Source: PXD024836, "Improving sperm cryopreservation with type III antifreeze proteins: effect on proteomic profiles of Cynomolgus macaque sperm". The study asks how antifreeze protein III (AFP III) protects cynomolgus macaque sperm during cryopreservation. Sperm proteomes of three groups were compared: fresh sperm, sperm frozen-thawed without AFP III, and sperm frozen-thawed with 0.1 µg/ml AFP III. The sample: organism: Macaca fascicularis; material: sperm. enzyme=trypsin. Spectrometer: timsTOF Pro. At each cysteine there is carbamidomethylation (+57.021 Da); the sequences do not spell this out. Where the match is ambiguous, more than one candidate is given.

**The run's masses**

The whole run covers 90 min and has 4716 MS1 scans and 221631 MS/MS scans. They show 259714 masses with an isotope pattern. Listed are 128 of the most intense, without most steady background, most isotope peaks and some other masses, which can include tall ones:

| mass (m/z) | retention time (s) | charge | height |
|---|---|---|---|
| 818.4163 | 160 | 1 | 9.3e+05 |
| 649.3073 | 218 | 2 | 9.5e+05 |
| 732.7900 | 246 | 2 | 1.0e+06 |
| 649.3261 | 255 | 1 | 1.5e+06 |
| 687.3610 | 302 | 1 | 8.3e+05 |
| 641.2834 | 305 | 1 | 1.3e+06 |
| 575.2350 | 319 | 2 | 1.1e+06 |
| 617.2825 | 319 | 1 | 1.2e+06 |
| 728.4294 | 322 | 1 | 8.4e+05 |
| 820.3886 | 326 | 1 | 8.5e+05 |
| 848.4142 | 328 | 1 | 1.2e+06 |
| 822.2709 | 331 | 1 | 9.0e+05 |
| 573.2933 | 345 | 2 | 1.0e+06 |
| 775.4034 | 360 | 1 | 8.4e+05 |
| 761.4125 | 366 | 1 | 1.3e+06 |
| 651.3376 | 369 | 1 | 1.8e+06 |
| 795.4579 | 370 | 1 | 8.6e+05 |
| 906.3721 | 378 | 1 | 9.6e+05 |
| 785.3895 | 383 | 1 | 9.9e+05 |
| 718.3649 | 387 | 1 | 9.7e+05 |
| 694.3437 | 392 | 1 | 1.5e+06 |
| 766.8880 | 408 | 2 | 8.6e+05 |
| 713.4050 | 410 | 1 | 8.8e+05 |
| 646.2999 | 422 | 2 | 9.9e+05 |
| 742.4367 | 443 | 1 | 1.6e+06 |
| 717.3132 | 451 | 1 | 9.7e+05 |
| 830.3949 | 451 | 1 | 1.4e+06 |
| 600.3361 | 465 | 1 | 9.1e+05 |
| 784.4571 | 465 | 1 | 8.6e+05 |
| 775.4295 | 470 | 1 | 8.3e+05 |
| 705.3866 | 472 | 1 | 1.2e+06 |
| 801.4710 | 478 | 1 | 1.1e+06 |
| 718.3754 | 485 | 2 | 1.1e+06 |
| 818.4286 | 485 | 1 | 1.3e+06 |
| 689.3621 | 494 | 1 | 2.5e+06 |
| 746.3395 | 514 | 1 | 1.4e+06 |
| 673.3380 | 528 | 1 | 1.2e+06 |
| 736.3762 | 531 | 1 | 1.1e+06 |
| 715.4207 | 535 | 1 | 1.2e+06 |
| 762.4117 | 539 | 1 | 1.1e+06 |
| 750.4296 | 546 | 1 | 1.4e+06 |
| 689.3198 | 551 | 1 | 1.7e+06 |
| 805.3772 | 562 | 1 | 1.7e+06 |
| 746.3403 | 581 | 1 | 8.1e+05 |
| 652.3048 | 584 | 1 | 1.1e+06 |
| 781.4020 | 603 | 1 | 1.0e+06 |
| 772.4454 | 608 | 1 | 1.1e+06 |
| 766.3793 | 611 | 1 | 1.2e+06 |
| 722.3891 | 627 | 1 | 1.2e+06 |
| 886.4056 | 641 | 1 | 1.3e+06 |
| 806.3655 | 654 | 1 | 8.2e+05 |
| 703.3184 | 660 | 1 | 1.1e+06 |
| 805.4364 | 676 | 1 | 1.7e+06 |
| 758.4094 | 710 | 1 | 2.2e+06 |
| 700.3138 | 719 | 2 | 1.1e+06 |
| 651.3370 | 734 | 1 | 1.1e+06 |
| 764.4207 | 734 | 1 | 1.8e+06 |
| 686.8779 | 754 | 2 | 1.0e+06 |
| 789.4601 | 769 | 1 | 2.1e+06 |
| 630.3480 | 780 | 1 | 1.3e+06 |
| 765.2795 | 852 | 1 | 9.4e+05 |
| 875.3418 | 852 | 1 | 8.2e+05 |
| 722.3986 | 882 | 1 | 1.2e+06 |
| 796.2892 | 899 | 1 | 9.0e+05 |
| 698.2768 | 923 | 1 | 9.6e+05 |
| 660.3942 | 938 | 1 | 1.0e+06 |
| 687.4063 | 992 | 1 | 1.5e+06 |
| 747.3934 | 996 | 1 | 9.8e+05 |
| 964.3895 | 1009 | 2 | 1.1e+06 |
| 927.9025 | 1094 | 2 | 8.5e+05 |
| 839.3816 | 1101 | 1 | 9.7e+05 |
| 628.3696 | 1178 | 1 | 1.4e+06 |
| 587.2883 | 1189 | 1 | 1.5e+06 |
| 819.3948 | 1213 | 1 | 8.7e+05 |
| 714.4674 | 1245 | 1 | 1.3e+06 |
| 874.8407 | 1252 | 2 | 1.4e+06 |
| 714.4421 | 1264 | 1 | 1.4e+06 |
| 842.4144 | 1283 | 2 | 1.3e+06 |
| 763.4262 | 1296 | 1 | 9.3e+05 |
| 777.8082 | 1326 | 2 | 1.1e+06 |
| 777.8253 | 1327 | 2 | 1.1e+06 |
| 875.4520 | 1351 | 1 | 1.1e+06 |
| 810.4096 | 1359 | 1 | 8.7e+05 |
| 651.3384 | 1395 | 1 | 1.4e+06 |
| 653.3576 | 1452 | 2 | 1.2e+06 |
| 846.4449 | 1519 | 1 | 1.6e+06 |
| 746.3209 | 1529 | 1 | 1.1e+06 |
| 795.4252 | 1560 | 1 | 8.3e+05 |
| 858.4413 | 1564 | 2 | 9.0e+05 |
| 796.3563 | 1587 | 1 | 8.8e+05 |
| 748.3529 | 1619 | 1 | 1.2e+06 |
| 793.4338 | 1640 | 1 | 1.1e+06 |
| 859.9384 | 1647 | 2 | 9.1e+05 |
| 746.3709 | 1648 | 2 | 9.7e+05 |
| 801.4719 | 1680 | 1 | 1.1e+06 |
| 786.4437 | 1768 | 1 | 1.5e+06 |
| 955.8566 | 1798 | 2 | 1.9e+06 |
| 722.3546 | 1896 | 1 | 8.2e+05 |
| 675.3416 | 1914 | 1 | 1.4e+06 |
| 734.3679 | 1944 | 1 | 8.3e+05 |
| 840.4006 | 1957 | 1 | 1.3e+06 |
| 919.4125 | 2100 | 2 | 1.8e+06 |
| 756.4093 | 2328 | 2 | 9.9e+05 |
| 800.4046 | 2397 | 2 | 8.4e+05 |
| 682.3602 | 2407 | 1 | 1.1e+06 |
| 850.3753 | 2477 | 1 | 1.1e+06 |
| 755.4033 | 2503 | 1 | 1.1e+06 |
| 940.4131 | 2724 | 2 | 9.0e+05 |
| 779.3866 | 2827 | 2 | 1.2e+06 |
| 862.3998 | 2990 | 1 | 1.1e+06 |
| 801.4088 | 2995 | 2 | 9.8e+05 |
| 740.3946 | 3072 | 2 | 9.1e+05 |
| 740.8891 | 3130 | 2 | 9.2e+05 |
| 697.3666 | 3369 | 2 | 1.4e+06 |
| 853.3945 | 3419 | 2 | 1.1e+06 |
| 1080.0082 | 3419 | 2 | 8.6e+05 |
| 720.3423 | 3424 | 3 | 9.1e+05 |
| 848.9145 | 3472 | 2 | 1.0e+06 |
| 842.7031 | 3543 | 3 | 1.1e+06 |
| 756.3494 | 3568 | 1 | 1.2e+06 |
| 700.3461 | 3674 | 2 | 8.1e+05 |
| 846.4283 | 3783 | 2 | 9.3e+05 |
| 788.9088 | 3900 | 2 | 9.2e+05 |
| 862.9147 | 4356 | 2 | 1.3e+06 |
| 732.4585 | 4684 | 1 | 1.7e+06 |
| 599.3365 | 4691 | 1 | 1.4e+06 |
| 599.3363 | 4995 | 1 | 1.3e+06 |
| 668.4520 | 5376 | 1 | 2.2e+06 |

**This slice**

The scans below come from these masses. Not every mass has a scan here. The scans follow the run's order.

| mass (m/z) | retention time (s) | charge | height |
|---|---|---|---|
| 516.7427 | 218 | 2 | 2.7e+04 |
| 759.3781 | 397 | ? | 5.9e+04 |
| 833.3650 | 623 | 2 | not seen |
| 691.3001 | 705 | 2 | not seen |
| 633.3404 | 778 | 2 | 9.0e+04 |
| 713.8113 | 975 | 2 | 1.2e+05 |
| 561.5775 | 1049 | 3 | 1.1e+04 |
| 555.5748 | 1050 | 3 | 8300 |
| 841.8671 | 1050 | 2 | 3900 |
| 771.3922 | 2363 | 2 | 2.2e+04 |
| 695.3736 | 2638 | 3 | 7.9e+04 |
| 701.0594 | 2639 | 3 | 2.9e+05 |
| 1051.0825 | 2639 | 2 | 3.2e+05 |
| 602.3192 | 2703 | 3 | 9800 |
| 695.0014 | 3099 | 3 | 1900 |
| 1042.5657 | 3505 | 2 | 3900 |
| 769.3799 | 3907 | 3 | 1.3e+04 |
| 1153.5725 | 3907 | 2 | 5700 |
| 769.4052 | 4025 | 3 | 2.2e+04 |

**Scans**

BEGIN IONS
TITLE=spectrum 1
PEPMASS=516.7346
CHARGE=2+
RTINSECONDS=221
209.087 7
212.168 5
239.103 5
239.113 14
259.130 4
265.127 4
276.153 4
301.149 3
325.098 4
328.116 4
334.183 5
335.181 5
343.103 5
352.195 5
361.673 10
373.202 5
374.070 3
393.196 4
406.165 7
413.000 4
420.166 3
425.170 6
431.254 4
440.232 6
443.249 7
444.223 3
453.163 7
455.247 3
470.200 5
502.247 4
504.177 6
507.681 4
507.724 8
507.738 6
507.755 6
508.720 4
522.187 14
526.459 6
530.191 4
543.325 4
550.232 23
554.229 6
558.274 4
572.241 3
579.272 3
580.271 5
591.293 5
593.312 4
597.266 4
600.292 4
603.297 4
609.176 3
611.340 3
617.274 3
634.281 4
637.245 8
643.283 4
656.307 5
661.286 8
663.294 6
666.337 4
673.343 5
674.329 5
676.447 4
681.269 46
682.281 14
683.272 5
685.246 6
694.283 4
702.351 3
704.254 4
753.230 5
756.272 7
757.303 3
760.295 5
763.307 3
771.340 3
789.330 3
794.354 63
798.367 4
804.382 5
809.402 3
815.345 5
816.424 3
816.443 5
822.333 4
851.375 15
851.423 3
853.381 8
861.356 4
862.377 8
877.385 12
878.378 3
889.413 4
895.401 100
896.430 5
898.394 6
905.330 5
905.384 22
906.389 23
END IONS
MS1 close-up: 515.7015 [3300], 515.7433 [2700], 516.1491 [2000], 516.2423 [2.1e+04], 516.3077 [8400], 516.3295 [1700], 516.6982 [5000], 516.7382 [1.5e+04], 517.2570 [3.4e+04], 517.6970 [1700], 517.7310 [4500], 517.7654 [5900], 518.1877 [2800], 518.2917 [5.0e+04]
Putative IDs:
* HTIMNCTR, probability 99%
Fragment matches:
- b2, 239.113
- b3-18, 334.183
- b3, 352.195
- prec-18^2+, 507.738
- y4, 550.232
- b5-18, 579.272
- b5, 597.266
- y5, 681.269
- b6, 757.303
- y6, 794.354
- y7-18, 877.385
- y7-17, 878.378
- y7, 895.401

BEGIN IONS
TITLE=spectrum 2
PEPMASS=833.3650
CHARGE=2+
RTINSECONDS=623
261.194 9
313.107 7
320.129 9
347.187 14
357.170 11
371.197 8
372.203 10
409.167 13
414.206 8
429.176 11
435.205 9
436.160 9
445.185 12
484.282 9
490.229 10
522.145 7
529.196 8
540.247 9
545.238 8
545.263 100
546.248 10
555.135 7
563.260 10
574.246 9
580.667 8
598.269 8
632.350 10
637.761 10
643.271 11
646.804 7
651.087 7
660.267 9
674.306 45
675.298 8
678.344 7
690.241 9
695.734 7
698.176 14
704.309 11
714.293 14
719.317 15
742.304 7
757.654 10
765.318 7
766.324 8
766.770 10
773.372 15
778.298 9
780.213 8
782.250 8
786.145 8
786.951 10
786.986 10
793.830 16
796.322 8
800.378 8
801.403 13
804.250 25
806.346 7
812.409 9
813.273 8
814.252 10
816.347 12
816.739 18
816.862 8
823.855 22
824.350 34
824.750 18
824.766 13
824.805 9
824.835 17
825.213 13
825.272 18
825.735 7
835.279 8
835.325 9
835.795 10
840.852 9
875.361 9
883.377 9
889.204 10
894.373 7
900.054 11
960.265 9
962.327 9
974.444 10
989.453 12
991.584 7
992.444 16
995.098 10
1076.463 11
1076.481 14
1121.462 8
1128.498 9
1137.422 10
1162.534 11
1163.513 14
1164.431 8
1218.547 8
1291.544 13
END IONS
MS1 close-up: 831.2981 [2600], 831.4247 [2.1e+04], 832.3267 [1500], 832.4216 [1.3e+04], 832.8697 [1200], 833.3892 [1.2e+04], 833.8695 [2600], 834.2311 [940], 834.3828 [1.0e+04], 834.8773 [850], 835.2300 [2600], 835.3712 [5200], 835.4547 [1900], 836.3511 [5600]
Putative IDs:
* SSSLESSSQVEPGTDR, probability 85%
Fragment matches:
- b4-18, 357.170
- y5, 545.263
- y6, 674.306
- b8, 765.318
- y7, 773.372
- b9-18, 875.361
- b10-18, 974.444
- b10, 992.444
- y11, 1162.534
- b12, 1218.547

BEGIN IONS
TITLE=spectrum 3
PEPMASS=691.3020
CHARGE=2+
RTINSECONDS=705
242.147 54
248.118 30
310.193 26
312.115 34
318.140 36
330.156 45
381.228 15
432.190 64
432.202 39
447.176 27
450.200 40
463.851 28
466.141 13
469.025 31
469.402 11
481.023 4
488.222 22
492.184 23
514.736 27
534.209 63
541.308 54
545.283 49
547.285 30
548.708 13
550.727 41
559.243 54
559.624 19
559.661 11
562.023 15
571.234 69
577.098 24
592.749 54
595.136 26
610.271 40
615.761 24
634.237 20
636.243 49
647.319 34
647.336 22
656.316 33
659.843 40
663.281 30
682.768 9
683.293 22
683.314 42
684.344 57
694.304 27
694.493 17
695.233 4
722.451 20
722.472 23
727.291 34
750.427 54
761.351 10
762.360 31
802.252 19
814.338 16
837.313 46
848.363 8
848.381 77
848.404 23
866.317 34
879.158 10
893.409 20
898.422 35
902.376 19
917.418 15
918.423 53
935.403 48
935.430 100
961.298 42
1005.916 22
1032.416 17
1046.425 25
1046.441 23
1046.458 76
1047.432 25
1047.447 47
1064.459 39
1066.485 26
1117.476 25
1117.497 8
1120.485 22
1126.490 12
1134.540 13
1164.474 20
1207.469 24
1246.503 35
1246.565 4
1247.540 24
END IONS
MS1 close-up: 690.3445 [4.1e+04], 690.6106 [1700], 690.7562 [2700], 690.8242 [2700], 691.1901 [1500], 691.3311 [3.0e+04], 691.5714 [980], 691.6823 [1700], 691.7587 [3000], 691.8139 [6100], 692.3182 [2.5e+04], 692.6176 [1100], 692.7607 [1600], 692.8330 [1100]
Putative IDs:
* YTAE(-18.01)SSDTLCPR, probability 45%
* YT(-18.01)AESSDTLCPR, probability 35%
* YTAES(-18.01)SDTLCPR, probability 10%
Too few site-determining ions to place the modification firmly.
Fragment matches, assuming the first:
- b3-18, 318.140
- y3, 432.202
- y9-18^2+, 514.736
- y4, 545.283
- y10-17^2+, 550.727
- y10^2+, 559.243
- y6, 761.351
- b8, 837.313
- y7, 848.404
- y8-18, 917.418
- y8, 935.430
- y9, 1046.458
- y10, 1117.497
- b11, 1207.469

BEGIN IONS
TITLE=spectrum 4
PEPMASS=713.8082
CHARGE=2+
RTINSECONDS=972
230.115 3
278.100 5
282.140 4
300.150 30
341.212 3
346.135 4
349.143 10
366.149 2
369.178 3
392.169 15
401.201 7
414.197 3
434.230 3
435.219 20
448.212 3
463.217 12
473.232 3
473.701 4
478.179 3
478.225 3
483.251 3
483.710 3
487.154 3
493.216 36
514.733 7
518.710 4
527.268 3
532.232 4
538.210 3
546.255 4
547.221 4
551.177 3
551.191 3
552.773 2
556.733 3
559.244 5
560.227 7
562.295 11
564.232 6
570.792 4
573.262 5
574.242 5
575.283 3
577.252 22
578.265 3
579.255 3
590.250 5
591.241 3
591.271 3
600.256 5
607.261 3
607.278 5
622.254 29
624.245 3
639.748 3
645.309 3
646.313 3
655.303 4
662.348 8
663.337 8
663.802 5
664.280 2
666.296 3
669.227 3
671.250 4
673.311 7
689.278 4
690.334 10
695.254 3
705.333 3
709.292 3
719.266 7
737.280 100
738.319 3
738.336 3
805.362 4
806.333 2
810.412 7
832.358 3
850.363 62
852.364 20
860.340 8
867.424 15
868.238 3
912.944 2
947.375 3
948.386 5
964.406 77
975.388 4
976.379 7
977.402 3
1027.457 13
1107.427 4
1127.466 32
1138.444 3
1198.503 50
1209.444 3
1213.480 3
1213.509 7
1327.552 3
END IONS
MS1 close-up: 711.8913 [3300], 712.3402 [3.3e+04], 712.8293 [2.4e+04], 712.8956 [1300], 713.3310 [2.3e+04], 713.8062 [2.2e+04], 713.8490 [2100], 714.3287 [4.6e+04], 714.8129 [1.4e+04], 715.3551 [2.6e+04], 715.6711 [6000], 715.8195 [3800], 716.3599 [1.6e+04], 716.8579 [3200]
Putative IDs:
* VEAYNIDETCGR, probability 99%
Fragment matches:
- b3-18, 282.140
- b3, 300.150
- y3, 392.169
- a4, 435.219
- b4, 463.217
- y8-18^2+, 473.701
- y4, 493.216
- b5-18, 559.244
- b5-17, 560.227
- y9^2+, 564.232
- b5, 577.252
- y10-17^2+, 591.241
- y5, 622.254
- a6, 662.348
- y11^2+, 664.280
- b6-17, 673.311
- b6, 690.334
- y6-18, 719.266
- y6, 737.280
- b7, 805.362
- y7-18, 832.358
- y7, 850.363
- y8-17, 947.375
- y8, 964.406
- y9, 1127.466
- y10, 1198.503
- y11, 1327.552

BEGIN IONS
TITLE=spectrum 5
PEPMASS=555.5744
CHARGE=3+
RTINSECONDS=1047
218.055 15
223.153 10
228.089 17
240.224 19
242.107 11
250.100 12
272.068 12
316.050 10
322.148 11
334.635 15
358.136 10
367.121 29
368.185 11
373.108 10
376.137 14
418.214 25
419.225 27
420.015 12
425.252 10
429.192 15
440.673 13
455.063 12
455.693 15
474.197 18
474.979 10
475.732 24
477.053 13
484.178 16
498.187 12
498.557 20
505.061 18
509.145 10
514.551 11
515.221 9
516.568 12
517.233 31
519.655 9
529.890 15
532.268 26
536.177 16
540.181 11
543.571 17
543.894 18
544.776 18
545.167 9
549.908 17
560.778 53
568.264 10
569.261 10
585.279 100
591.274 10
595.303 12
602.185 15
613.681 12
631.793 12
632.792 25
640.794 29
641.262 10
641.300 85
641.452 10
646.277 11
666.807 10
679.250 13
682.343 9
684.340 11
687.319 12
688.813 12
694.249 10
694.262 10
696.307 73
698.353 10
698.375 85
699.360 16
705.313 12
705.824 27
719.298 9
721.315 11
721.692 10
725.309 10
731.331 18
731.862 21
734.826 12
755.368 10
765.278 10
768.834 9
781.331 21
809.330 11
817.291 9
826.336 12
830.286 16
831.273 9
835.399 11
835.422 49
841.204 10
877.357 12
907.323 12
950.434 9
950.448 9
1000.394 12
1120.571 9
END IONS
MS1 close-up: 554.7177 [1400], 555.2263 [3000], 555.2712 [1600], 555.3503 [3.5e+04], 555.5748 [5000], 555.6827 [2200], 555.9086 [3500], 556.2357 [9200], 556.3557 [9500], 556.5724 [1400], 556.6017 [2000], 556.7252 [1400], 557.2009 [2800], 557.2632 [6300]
Putative IDs:
* DGT(-18.01)ECGIDHICIHR, probability 35%
* DGTE(-18.01)CGIDHICIHR, probability 30%
* D(-18.01)GTECGIDHICIHR, probability 25%
Too few site-determining ions to place the modification firmly.
Fragment matches, assuming the first:
- b4-18, 367.121
- y6^2+, 418.214
- y3, 425.252
- y7^2+, 475.732
- b9^2+, 484.178
- y13^3+, 517.233
- y8^2+, 532.268
- b5, 545.167
- prec-17^3+, 549.908
- y9^2+, 560.778
- y4-17, 568.264
- y4, 585.279
- b6, 602.185
- y10-18^2+, 631.793
- y10^2+, 640.794
- y11-18^2+, 696.307
- y5, 698.375
- y11^2+, 705.313
- b8, 830.286
- y6, 835.422
- y7, 950.448
- y9, 1120.571

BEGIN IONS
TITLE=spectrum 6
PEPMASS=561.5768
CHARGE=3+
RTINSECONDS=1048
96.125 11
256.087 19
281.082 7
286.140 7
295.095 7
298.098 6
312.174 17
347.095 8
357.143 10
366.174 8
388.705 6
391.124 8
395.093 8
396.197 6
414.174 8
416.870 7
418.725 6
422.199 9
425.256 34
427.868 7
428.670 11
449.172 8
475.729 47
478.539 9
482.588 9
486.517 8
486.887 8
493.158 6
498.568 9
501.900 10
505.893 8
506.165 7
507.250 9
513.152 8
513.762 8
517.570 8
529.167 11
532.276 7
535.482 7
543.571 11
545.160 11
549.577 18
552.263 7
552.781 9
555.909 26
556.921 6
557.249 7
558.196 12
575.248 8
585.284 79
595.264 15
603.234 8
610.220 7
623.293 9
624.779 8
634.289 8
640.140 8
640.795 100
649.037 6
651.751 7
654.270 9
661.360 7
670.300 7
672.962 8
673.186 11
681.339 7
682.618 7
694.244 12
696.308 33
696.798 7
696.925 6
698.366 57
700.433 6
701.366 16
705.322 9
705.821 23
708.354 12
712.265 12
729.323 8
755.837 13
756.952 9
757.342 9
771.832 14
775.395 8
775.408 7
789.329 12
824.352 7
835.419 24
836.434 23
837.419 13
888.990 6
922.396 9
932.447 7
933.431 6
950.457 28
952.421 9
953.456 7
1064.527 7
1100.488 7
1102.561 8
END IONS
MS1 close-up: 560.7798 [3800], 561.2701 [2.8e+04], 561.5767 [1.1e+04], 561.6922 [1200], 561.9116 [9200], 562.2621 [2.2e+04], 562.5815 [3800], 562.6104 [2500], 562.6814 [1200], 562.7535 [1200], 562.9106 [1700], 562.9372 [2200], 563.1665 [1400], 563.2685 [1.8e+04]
Putative IDs:
* DGTECGIDHICIHR, probability 99%
Fragment matches:
- b3-18, 256.087
- y2, 312.174
- int ECG, 347.095
- int IDH, 366.174
- int TEC, 391.124
- y3, 425.256
- y7^2+, 475.729
- y8^2+, 532.276
- b5-18, 545.160
- y9-17^2+, 552.263
- prec-17^3+, 555.909
- y4, 585.284
- y10^2+, 640.795
- y5-17, 681.339
- y11-18^2+, 696.308
- y11-17^2+, 696.798
- y5, 698.366
- y11^2+, 705.322
- y12^2+, 755.837
- y6, 835.419
- y7-18, 932.447
- y7-17, 933.431
- y7, 950.457

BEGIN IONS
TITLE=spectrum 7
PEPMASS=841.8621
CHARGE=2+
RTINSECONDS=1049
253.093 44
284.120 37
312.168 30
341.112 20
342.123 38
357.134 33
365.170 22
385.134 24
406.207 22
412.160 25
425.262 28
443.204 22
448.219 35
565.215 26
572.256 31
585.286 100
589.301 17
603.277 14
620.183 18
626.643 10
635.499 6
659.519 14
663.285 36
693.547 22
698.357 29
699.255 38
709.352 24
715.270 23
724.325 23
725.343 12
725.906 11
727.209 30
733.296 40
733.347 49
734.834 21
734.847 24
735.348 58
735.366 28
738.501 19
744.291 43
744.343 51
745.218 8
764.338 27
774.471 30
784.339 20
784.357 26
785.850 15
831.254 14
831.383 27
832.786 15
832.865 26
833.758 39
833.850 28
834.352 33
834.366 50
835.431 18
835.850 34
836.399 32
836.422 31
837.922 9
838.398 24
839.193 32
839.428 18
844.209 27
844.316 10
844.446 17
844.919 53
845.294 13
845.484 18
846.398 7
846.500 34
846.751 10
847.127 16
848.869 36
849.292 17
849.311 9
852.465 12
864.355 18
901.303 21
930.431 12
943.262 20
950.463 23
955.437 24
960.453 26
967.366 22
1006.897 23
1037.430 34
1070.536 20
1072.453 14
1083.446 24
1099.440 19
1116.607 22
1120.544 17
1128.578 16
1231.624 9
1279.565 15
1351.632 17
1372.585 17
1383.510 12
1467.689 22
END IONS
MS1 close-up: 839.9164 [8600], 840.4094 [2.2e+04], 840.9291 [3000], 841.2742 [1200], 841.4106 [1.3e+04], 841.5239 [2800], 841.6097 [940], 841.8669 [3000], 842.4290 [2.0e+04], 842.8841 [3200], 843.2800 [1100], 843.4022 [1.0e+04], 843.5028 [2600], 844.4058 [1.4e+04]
The same neutral mass as scan 6, in a different charge state and at about the same time. Shared peaks include scan 6's y3, y4, y6 and y7.
Putative IDs:
* DGTECGIDHICIHR, probability 90%
Fragment matches:
- b4-18, 385.134
- y3, 425.262
- y4, 585.286
- b7-18, 715.270
- b7, 733.296
- y13^2+, 784.357
- prec-18^2+, 832.865
- y6, 835.431
- y7, 950.463
- b9-18, 967.366

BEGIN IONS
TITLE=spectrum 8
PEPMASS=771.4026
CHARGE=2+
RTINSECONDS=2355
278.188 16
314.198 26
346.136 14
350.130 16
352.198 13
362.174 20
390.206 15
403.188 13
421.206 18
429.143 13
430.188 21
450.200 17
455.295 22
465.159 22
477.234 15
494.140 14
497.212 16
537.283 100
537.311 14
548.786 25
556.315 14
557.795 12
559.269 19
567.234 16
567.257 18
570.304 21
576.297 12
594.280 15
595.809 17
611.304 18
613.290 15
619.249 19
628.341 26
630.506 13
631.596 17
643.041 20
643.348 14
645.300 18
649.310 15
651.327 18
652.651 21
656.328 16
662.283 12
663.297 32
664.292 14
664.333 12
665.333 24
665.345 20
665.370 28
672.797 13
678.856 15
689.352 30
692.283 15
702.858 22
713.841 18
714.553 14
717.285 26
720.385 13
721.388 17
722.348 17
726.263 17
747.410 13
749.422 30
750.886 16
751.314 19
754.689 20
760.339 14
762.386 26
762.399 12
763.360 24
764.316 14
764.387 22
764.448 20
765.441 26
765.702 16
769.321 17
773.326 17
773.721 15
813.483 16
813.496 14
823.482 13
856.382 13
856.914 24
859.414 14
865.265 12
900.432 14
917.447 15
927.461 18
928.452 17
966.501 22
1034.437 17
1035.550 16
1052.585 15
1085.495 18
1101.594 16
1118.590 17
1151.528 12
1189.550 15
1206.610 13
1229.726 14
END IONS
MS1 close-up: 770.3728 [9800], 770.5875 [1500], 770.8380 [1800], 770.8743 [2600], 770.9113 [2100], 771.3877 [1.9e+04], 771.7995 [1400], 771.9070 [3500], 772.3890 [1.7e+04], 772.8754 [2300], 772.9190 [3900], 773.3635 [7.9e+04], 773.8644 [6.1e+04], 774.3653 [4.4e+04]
Putative IDs:
* TLVDFSDVKPQHR, probability 70%
Fragment matches:
- y4, 537.283
- b5, 576.297
- y11^2+, 664.333
- y5, 665.370
- y6-17, 747.410
- b7-18, 760.339
- prec-18^2+, 762.399
- y6, 764.448
- b8-18, 859.414
- y8, 966.501

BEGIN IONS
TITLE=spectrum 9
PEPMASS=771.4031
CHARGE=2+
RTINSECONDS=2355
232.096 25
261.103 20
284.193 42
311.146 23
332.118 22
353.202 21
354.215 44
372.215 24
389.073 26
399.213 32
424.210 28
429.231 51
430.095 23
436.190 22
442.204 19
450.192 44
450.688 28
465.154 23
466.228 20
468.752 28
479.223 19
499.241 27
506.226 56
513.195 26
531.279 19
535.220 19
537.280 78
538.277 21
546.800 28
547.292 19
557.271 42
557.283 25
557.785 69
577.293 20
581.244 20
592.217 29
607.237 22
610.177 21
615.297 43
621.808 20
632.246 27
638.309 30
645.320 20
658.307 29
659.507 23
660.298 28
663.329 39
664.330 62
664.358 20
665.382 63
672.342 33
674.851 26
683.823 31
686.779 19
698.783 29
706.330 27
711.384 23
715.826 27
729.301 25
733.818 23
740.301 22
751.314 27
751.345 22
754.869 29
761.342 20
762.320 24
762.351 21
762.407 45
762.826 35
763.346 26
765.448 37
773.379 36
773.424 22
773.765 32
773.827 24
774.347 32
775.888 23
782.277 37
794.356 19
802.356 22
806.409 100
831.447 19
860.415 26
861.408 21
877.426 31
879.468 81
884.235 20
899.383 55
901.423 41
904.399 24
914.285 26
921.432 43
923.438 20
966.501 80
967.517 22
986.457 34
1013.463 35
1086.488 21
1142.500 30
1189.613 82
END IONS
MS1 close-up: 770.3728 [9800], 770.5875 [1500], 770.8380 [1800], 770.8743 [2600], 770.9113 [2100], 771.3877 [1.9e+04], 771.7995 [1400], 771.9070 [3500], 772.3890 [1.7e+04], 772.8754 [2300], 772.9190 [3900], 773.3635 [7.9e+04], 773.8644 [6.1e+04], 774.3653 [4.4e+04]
Putative IDs:
* TLVDFSDVKPQHR, probability 98%
Fragment matches:
- b4, 429.231
- y4, 537.280
- y9^2+, 557.283
- b6-18, 645.320
- b6, 663.329
- y11^2+, 664.330
- y5, 665.382
- prec-18^2+, 762.407
- b8, 877.426
- y7, 879.468
- y8, 966.501

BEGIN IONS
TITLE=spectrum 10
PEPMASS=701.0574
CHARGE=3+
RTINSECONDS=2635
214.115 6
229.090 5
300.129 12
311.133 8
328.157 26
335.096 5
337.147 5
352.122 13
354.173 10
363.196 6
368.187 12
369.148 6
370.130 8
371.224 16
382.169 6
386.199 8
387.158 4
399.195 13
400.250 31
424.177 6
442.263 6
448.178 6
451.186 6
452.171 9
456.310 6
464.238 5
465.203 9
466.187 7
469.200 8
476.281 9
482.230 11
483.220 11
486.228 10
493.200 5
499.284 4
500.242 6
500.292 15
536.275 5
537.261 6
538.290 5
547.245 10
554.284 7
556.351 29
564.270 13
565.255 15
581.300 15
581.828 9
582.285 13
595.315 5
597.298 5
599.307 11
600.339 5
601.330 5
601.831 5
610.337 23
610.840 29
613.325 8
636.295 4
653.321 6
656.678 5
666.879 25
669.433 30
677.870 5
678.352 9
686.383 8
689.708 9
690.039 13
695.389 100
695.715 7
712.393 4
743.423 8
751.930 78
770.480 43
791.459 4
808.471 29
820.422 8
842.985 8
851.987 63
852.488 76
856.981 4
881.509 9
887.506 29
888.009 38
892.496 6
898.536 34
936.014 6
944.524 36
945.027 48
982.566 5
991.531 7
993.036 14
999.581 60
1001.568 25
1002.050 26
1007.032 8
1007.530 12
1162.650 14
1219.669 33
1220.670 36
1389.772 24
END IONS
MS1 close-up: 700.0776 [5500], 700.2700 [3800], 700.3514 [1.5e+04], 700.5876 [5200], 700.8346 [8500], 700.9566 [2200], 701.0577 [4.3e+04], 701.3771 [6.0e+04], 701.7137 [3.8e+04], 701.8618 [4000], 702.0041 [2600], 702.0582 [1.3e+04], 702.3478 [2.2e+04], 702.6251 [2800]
Putative IDs:
* VNNASLIGLGYTQTLRPGVK, probability 99%
Fragment matches:
- b2, 214.115
- int NN, 229.090
- int NNA, 300.129
- b3-17, 311.133
- b3, 328.157
- int SLIG, 371.224
- b4-17, 382.169
- int NASL, 386.199
- int NNAS, 387.158
- b4, 399.195
- y4, 400.250
- b5-17, 469.200
- b5, 486.228
- y9^2+, 500.292
- y5, 556.351
- b6-18, 581.300
- y10^2+, 581.828
- b6-17, 582.285
- b6, 599.307
- y11-18^2+, 601.330
- y11-18^2+ M+1, 601.831
- y11^2+, 610.337
- y11^2+ M+1, 610.840
- y12^2+, 666.879
- y6, 669.433
- y13-18^2+, 686.383
- y13^2+, 695.389
- b7, 712.393
- y14-17^2+, 743.423
- y14^2+, 751.930
- y7, 770.480
- y15^2+, 808.471
- y16-18^2+, 842.985
- y16^2+, 851.987
- y16^2+ M+1, 852.488
- y8-17, 881.509
- y17^2+, 887.506
- y17^2+ M+1, 888.009
- y8, 898.536
- y18-17^2+, 936.014
- y18^2+, 944.524
- y18^2+ M+1, 945.027
- y9-17, 982.566
- y19-17^2+, 993.036
- y9, 999.581
- y10, 1162.650
- y11, 1219.669
- y11 M+1, 1220.670
- y13, 1389.772

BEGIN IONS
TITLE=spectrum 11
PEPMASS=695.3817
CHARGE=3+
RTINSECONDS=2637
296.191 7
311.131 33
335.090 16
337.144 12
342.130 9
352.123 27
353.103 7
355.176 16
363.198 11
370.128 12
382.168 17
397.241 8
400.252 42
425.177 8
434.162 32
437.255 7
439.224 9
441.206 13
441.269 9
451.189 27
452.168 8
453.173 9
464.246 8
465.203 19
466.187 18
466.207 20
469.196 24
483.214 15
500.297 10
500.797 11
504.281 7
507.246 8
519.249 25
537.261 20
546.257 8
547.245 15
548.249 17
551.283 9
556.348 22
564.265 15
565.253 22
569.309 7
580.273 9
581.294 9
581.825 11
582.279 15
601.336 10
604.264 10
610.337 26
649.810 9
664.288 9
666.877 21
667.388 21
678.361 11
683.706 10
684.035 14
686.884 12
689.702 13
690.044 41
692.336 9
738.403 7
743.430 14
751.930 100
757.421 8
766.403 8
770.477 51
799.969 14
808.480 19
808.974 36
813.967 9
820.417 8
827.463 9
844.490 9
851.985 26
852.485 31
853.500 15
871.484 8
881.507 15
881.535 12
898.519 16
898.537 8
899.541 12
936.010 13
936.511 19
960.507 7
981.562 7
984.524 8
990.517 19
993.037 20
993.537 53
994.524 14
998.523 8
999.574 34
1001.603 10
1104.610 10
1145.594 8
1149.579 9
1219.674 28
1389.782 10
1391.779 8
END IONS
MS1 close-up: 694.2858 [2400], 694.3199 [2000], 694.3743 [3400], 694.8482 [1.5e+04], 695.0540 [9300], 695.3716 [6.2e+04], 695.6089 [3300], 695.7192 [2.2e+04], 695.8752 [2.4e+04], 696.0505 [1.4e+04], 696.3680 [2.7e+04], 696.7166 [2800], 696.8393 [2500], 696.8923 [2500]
Relative to scan 10, the neutral mass is about 17.03 Da lighter. Recurring here: scan 10's y10^2+, y11, y11^2+, y12^2+, y13, y14^2+, y15^2+ and y16^2+. Moved by the same mass, divided by the ion's charge: scan 10's b3 to 311.131, b4 to 382.168, b5 to 469.196, b6 to 582.279, y18^2+ to 936.010.
Putative IDs:
* VNN(-17.03)ASLIGLGYTQTLRPGVK, probability 70%
* VN(-17.03)NASLIGLGYTQTLRPGVK, probability 5%
Too few site-determining ions to place the modification firmly.
Fragment matches, assuming the first:
- b3, 311.131
- int NN(-17.03)AS, 370.128
- b4, 382.168
- y4, 400.252
- a5, 441.206
- b5-18, 451.189
- b5-17, 452.168
- b5, 469.196
- y9^2+, 500.297
- y9^2+ M+1, 500.797
- y5, 556.348
- b6-18, 564.265
- b6-17, 565.253
- y10^2+, 581.825
- b6, 582.279
- y11-18^2+, 601.336
- y11^2+, 610.337
- y12^2+, 666.877
- y13-17^2+, 686.884
- prec-17^3+, 689.702
- y14^2+, 751.930
- y7, 770.477
- y15-17^2+, 799.969
- y15^2+, 808.480
- y16^2+, 851.985
- y16^2+ M+1, 852.485
- y8-17, 881.507
- y8, 898.537
- y18^2+, 936.010
- y18^2+ M+1, 936.511
- b19-18^2+, 960.507
- y9-18, 981.562
- y19-17^2+, 984.524
- y19^2+, 993.037
- y9, 999.574
- y11, 1219.674
- y13, 1389.782

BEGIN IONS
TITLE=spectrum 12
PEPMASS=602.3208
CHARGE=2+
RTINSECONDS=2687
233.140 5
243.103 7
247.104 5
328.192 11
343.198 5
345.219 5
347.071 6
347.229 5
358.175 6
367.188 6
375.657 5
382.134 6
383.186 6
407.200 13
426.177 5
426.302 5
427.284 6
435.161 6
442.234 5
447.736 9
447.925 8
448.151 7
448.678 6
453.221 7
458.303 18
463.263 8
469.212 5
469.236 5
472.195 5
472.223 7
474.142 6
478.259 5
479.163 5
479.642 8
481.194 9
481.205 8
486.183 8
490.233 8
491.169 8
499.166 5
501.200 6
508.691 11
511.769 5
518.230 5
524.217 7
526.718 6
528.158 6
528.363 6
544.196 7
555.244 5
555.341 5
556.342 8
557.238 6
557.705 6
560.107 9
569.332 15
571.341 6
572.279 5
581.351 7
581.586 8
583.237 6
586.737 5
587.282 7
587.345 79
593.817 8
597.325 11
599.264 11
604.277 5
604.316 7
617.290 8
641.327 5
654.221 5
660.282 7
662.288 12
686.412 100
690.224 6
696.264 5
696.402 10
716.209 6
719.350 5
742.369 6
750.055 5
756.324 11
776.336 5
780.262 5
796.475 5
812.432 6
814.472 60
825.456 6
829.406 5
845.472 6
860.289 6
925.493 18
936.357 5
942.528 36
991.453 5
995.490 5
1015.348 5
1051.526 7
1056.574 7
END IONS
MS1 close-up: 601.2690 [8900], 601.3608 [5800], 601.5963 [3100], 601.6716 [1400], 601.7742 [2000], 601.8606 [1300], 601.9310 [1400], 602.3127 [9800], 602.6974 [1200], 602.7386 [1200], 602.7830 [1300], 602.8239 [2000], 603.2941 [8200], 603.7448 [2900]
Putative IDs:
* FNQQVEILGR, probability 99%
Fragment matches:
- y3-17, 328.192
- y3, 345.219
- y4, 458.303
- a4, 490.233
- b4-17, 501.200
- b4, 518.230
- y5-18, 569.332
- y5, 587.345
- b5, 617.290
- y6, 686.412
- y7, 814.472
- y8-17, 925.493
- y8, 942.528
- y9, 1056.574

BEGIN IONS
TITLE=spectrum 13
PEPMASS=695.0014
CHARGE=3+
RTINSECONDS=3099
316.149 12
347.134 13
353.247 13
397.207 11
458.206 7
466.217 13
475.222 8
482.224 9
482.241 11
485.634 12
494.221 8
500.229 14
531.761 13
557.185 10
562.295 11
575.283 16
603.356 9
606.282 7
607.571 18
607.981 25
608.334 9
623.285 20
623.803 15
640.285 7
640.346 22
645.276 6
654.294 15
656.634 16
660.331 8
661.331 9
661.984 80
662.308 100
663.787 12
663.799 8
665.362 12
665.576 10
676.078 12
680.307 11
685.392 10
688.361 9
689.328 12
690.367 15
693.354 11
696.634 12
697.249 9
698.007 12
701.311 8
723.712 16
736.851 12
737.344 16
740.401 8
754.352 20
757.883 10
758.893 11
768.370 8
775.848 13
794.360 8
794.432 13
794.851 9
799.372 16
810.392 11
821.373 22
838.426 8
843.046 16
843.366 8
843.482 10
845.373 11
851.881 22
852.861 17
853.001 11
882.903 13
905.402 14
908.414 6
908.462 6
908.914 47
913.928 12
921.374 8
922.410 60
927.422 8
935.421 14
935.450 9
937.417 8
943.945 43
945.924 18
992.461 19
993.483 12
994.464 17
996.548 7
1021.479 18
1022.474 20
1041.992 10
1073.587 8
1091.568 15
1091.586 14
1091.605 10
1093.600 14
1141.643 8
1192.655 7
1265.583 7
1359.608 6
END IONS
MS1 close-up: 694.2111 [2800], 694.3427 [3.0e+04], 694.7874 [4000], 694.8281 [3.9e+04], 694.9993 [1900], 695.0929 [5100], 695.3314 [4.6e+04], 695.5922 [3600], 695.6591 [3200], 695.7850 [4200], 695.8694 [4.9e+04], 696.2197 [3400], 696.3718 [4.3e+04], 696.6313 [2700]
Putative IDs:
* VPALDDLNSHVTCSVYHR, probability 99%
Fragment matches:
- int CSV, 347.134
- int PALD, 397.207
- y3-17, 458.206
- b10^2+, 531.761
- y10^2+, 623.285
- y5, 661.331
- y11^2+, 680.307
- prec-17^3+, 689.328
- y12^2+, 736.851
- y13^2+, 794.360
- y6, 821.373
- b8, 838.426
- y14-17^2+, 843.366
- y14^2+, 851.881
- y15^2+, 908.414
- y7, 922.410
- y16-17^2+, 935.421
- y16^2+, 943.945
- b17-18^2+, 945.924
- y17^2+, 992.461
- y8, 1021.479
- y8 M+1, 1022.474
- prec^2+, 1041.992
- y11, 1359.608

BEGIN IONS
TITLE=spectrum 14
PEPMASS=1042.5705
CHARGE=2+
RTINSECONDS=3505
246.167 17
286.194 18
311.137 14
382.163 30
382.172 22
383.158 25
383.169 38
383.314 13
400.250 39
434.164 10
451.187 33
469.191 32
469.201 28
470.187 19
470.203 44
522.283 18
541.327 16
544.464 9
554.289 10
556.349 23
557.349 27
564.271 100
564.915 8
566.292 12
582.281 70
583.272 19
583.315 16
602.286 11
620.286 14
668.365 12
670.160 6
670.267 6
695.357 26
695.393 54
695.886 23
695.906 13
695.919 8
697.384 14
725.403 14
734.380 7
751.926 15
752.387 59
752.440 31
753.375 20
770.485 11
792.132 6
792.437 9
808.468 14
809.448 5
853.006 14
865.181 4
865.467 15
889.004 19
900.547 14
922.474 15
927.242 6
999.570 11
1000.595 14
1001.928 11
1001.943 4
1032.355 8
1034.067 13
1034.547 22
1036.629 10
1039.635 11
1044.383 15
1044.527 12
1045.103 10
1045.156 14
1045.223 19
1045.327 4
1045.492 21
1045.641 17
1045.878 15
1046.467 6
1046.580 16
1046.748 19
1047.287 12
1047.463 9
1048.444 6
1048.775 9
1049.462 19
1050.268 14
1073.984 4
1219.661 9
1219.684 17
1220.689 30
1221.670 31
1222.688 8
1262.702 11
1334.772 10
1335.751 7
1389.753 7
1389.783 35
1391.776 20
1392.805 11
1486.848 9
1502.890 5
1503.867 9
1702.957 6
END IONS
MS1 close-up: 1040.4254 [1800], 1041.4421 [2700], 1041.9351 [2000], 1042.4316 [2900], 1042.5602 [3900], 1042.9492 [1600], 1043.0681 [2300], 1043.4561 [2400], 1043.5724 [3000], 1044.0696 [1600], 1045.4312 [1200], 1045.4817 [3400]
Putative IDs:
* VN(-17.03)NASLIGLGYTQTLRPGVK, probability 35%
* VNN(-17.03)ASLIGLGYTQTLRPGVK, probability 35%
Too few site-determining ions to place the modification firmly.
Fragment matches, assuming the first:
- b3, 311.137
- b4, 382.172
- y4, 400.250
- b5-18, 451.187
- b5, 469.201
- a6, 554.289
- y5, 556.349
- b6-18, 564.271
- b6, 582.281
- b7, 695.357
- y13^2+, 695.393
- b8-18, 734.380
- y14^2+, 751.926
- b8, 752.387
- y7, 770.485
- y15^2+, 808.468
- b9, 865.467
- y9, 999.570
- prec-17^2+, 1034.067
- y11, 1219.684
- y13, 1389.783
- y14, 1502.890
- y16, 1702.957

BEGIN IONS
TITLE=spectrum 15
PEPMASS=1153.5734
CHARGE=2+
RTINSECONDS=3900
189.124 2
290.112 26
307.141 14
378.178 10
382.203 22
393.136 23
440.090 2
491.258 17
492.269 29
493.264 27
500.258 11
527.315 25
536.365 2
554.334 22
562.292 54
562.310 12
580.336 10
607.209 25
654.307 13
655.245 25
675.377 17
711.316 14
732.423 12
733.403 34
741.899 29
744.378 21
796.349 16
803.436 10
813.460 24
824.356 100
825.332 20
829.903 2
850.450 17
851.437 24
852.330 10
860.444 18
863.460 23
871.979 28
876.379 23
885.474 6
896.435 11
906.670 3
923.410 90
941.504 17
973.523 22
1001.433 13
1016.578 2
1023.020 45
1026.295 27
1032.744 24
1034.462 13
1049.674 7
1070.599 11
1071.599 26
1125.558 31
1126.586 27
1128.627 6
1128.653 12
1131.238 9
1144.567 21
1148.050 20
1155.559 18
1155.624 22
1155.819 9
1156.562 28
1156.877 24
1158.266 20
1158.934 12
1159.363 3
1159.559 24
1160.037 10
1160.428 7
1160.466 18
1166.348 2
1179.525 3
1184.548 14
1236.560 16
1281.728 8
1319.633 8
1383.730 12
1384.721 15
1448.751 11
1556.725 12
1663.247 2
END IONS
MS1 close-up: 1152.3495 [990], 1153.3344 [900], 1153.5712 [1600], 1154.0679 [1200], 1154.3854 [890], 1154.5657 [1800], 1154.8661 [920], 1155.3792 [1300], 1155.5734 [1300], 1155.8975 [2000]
Putative IDs:
* NFYGGN(+0.98)GIVGAQGPLGAGIALACK, probability 90%
* N(+0.98)FYGGNGIVGAQGPLGAGIALACK, probability 5%
Too few site-determining ions to place the modification firmly.
Fragment matches, assuming the first:
- y2-17, 290.112
- y2, 307.141
- y3, 378.178
- int YGGN(+0.98), 393.136
- y4, 491.258
- y5, 562.310
- y6, 675.377
- y16-17^2+, 733.403
- y16^2+, 741.899
- y8, 803.436
- b8, 824.356
- y9, 860.444
- b9, 923.410
- y21^2+, 941.504
- y10, 973.523
- y22^2+, 1023.020
- b11-17, 1034.462
- y11, 1070.599
- prec-18^2+, 1144.567
- b12, 1179.525
- b13, 1236.560
- y15, 1383.730
- b17-18, 1556.725

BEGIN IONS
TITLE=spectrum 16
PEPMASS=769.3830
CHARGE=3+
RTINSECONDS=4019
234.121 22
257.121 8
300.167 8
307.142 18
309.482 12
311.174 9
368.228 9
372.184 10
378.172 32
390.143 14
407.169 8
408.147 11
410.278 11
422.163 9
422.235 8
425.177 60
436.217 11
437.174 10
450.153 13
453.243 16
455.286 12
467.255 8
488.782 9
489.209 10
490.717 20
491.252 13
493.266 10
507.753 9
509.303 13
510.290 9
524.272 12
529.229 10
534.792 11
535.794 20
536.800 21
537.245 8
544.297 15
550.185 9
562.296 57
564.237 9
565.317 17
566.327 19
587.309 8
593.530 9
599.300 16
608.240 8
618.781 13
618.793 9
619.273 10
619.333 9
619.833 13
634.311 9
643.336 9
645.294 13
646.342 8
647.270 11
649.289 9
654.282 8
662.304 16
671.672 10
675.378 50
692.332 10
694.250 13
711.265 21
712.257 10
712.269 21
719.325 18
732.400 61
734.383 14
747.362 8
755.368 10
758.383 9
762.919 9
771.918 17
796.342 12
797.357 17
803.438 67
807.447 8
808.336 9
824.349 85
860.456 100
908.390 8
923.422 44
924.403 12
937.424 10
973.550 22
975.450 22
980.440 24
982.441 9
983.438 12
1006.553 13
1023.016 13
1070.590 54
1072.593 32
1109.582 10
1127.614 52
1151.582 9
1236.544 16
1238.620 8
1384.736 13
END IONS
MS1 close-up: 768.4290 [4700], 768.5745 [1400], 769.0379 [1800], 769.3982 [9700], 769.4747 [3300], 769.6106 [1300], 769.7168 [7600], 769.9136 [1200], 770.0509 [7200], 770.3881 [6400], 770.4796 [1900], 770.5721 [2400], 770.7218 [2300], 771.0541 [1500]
Same neutral mass as scan 15, at another charge, but 2 min later. The peaks in common include that scan's y3, y4, y5, y6, y8, y9, y11 and y22^2+.
Putative IDs:
* NFYGGN(+0.98)GIVGAQGPLGAGIALACK, probability 90%
Fragment matches:
- a2, 234.121
- int GAQ, 257.121
- y2, 307.142
- y3, 378.172
- b3-18, 407.169
- b3-17, 408.147
- b3, 425.177
- y4, 491.252
- int PLGAGI, 509.303
- y11^2+, 535.794
- y5, 562.296
- y13-17^2+, 619.833
- y6, 675.378
- b7-17, 694.250
- b7, 711.265
- y7, 732.400
- y8, 803.438
- b8, 824.349
- y9, 860.456
- b9, 923.422
- y10, 973.550
- b10, 980.440
- y22^2+, 1023.016
- y11, 1070.590
- y12, 1127.614
- b13, 1236.544

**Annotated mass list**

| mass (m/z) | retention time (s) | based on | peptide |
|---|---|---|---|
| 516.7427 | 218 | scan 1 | HTIMNCTR |
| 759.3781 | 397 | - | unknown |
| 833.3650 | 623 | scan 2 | SSSLESSSQVEPGTDR |
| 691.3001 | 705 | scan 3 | YTAE(-18.01)SSDTLCPR (site uncertain) |
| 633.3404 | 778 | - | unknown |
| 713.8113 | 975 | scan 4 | VEAYNIDETCGR |
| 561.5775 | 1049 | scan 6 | DGTECGIDHICIHR |
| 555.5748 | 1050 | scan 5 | DGT(-18.01)ECGIDHICIHR (site uncertain) |
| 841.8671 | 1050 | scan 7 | DGTECGIDHICIHR |
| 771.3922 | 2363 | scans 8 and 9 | TLVDFSDVKPQHR |
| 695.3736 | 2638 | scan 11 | VNN(-17.03)ASLIGLGYTQTLRPGVK (uncertain) |
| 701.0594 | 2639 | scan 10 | VNNASLIGLGYTQTLRPGVK |
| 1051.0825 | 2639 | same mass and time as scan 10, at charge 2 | VNNASLIGLGYTQTLRPGVK |
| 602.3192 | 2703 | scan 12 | FNQQVEILGR |
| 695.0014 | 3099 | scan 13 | VPALDDLNSHVTCSVYHR |
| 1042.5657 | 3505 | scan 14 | VN(-17.03)NASLIGLGYTQTLRPGVK (only a guess) |
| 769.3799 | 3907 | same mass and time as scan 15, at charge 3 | NFYGGN(+0.98)GIVGAQGPLGAGIALACK (site uncertain) |
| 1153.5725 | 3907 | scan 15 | NFYGGN(+0.98)GIVGAQGPLGAGIALACK (site uncertain) |
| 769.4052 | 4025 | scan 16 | NFYGGN(+0.98)GIVGAQGPLGAGIALACK |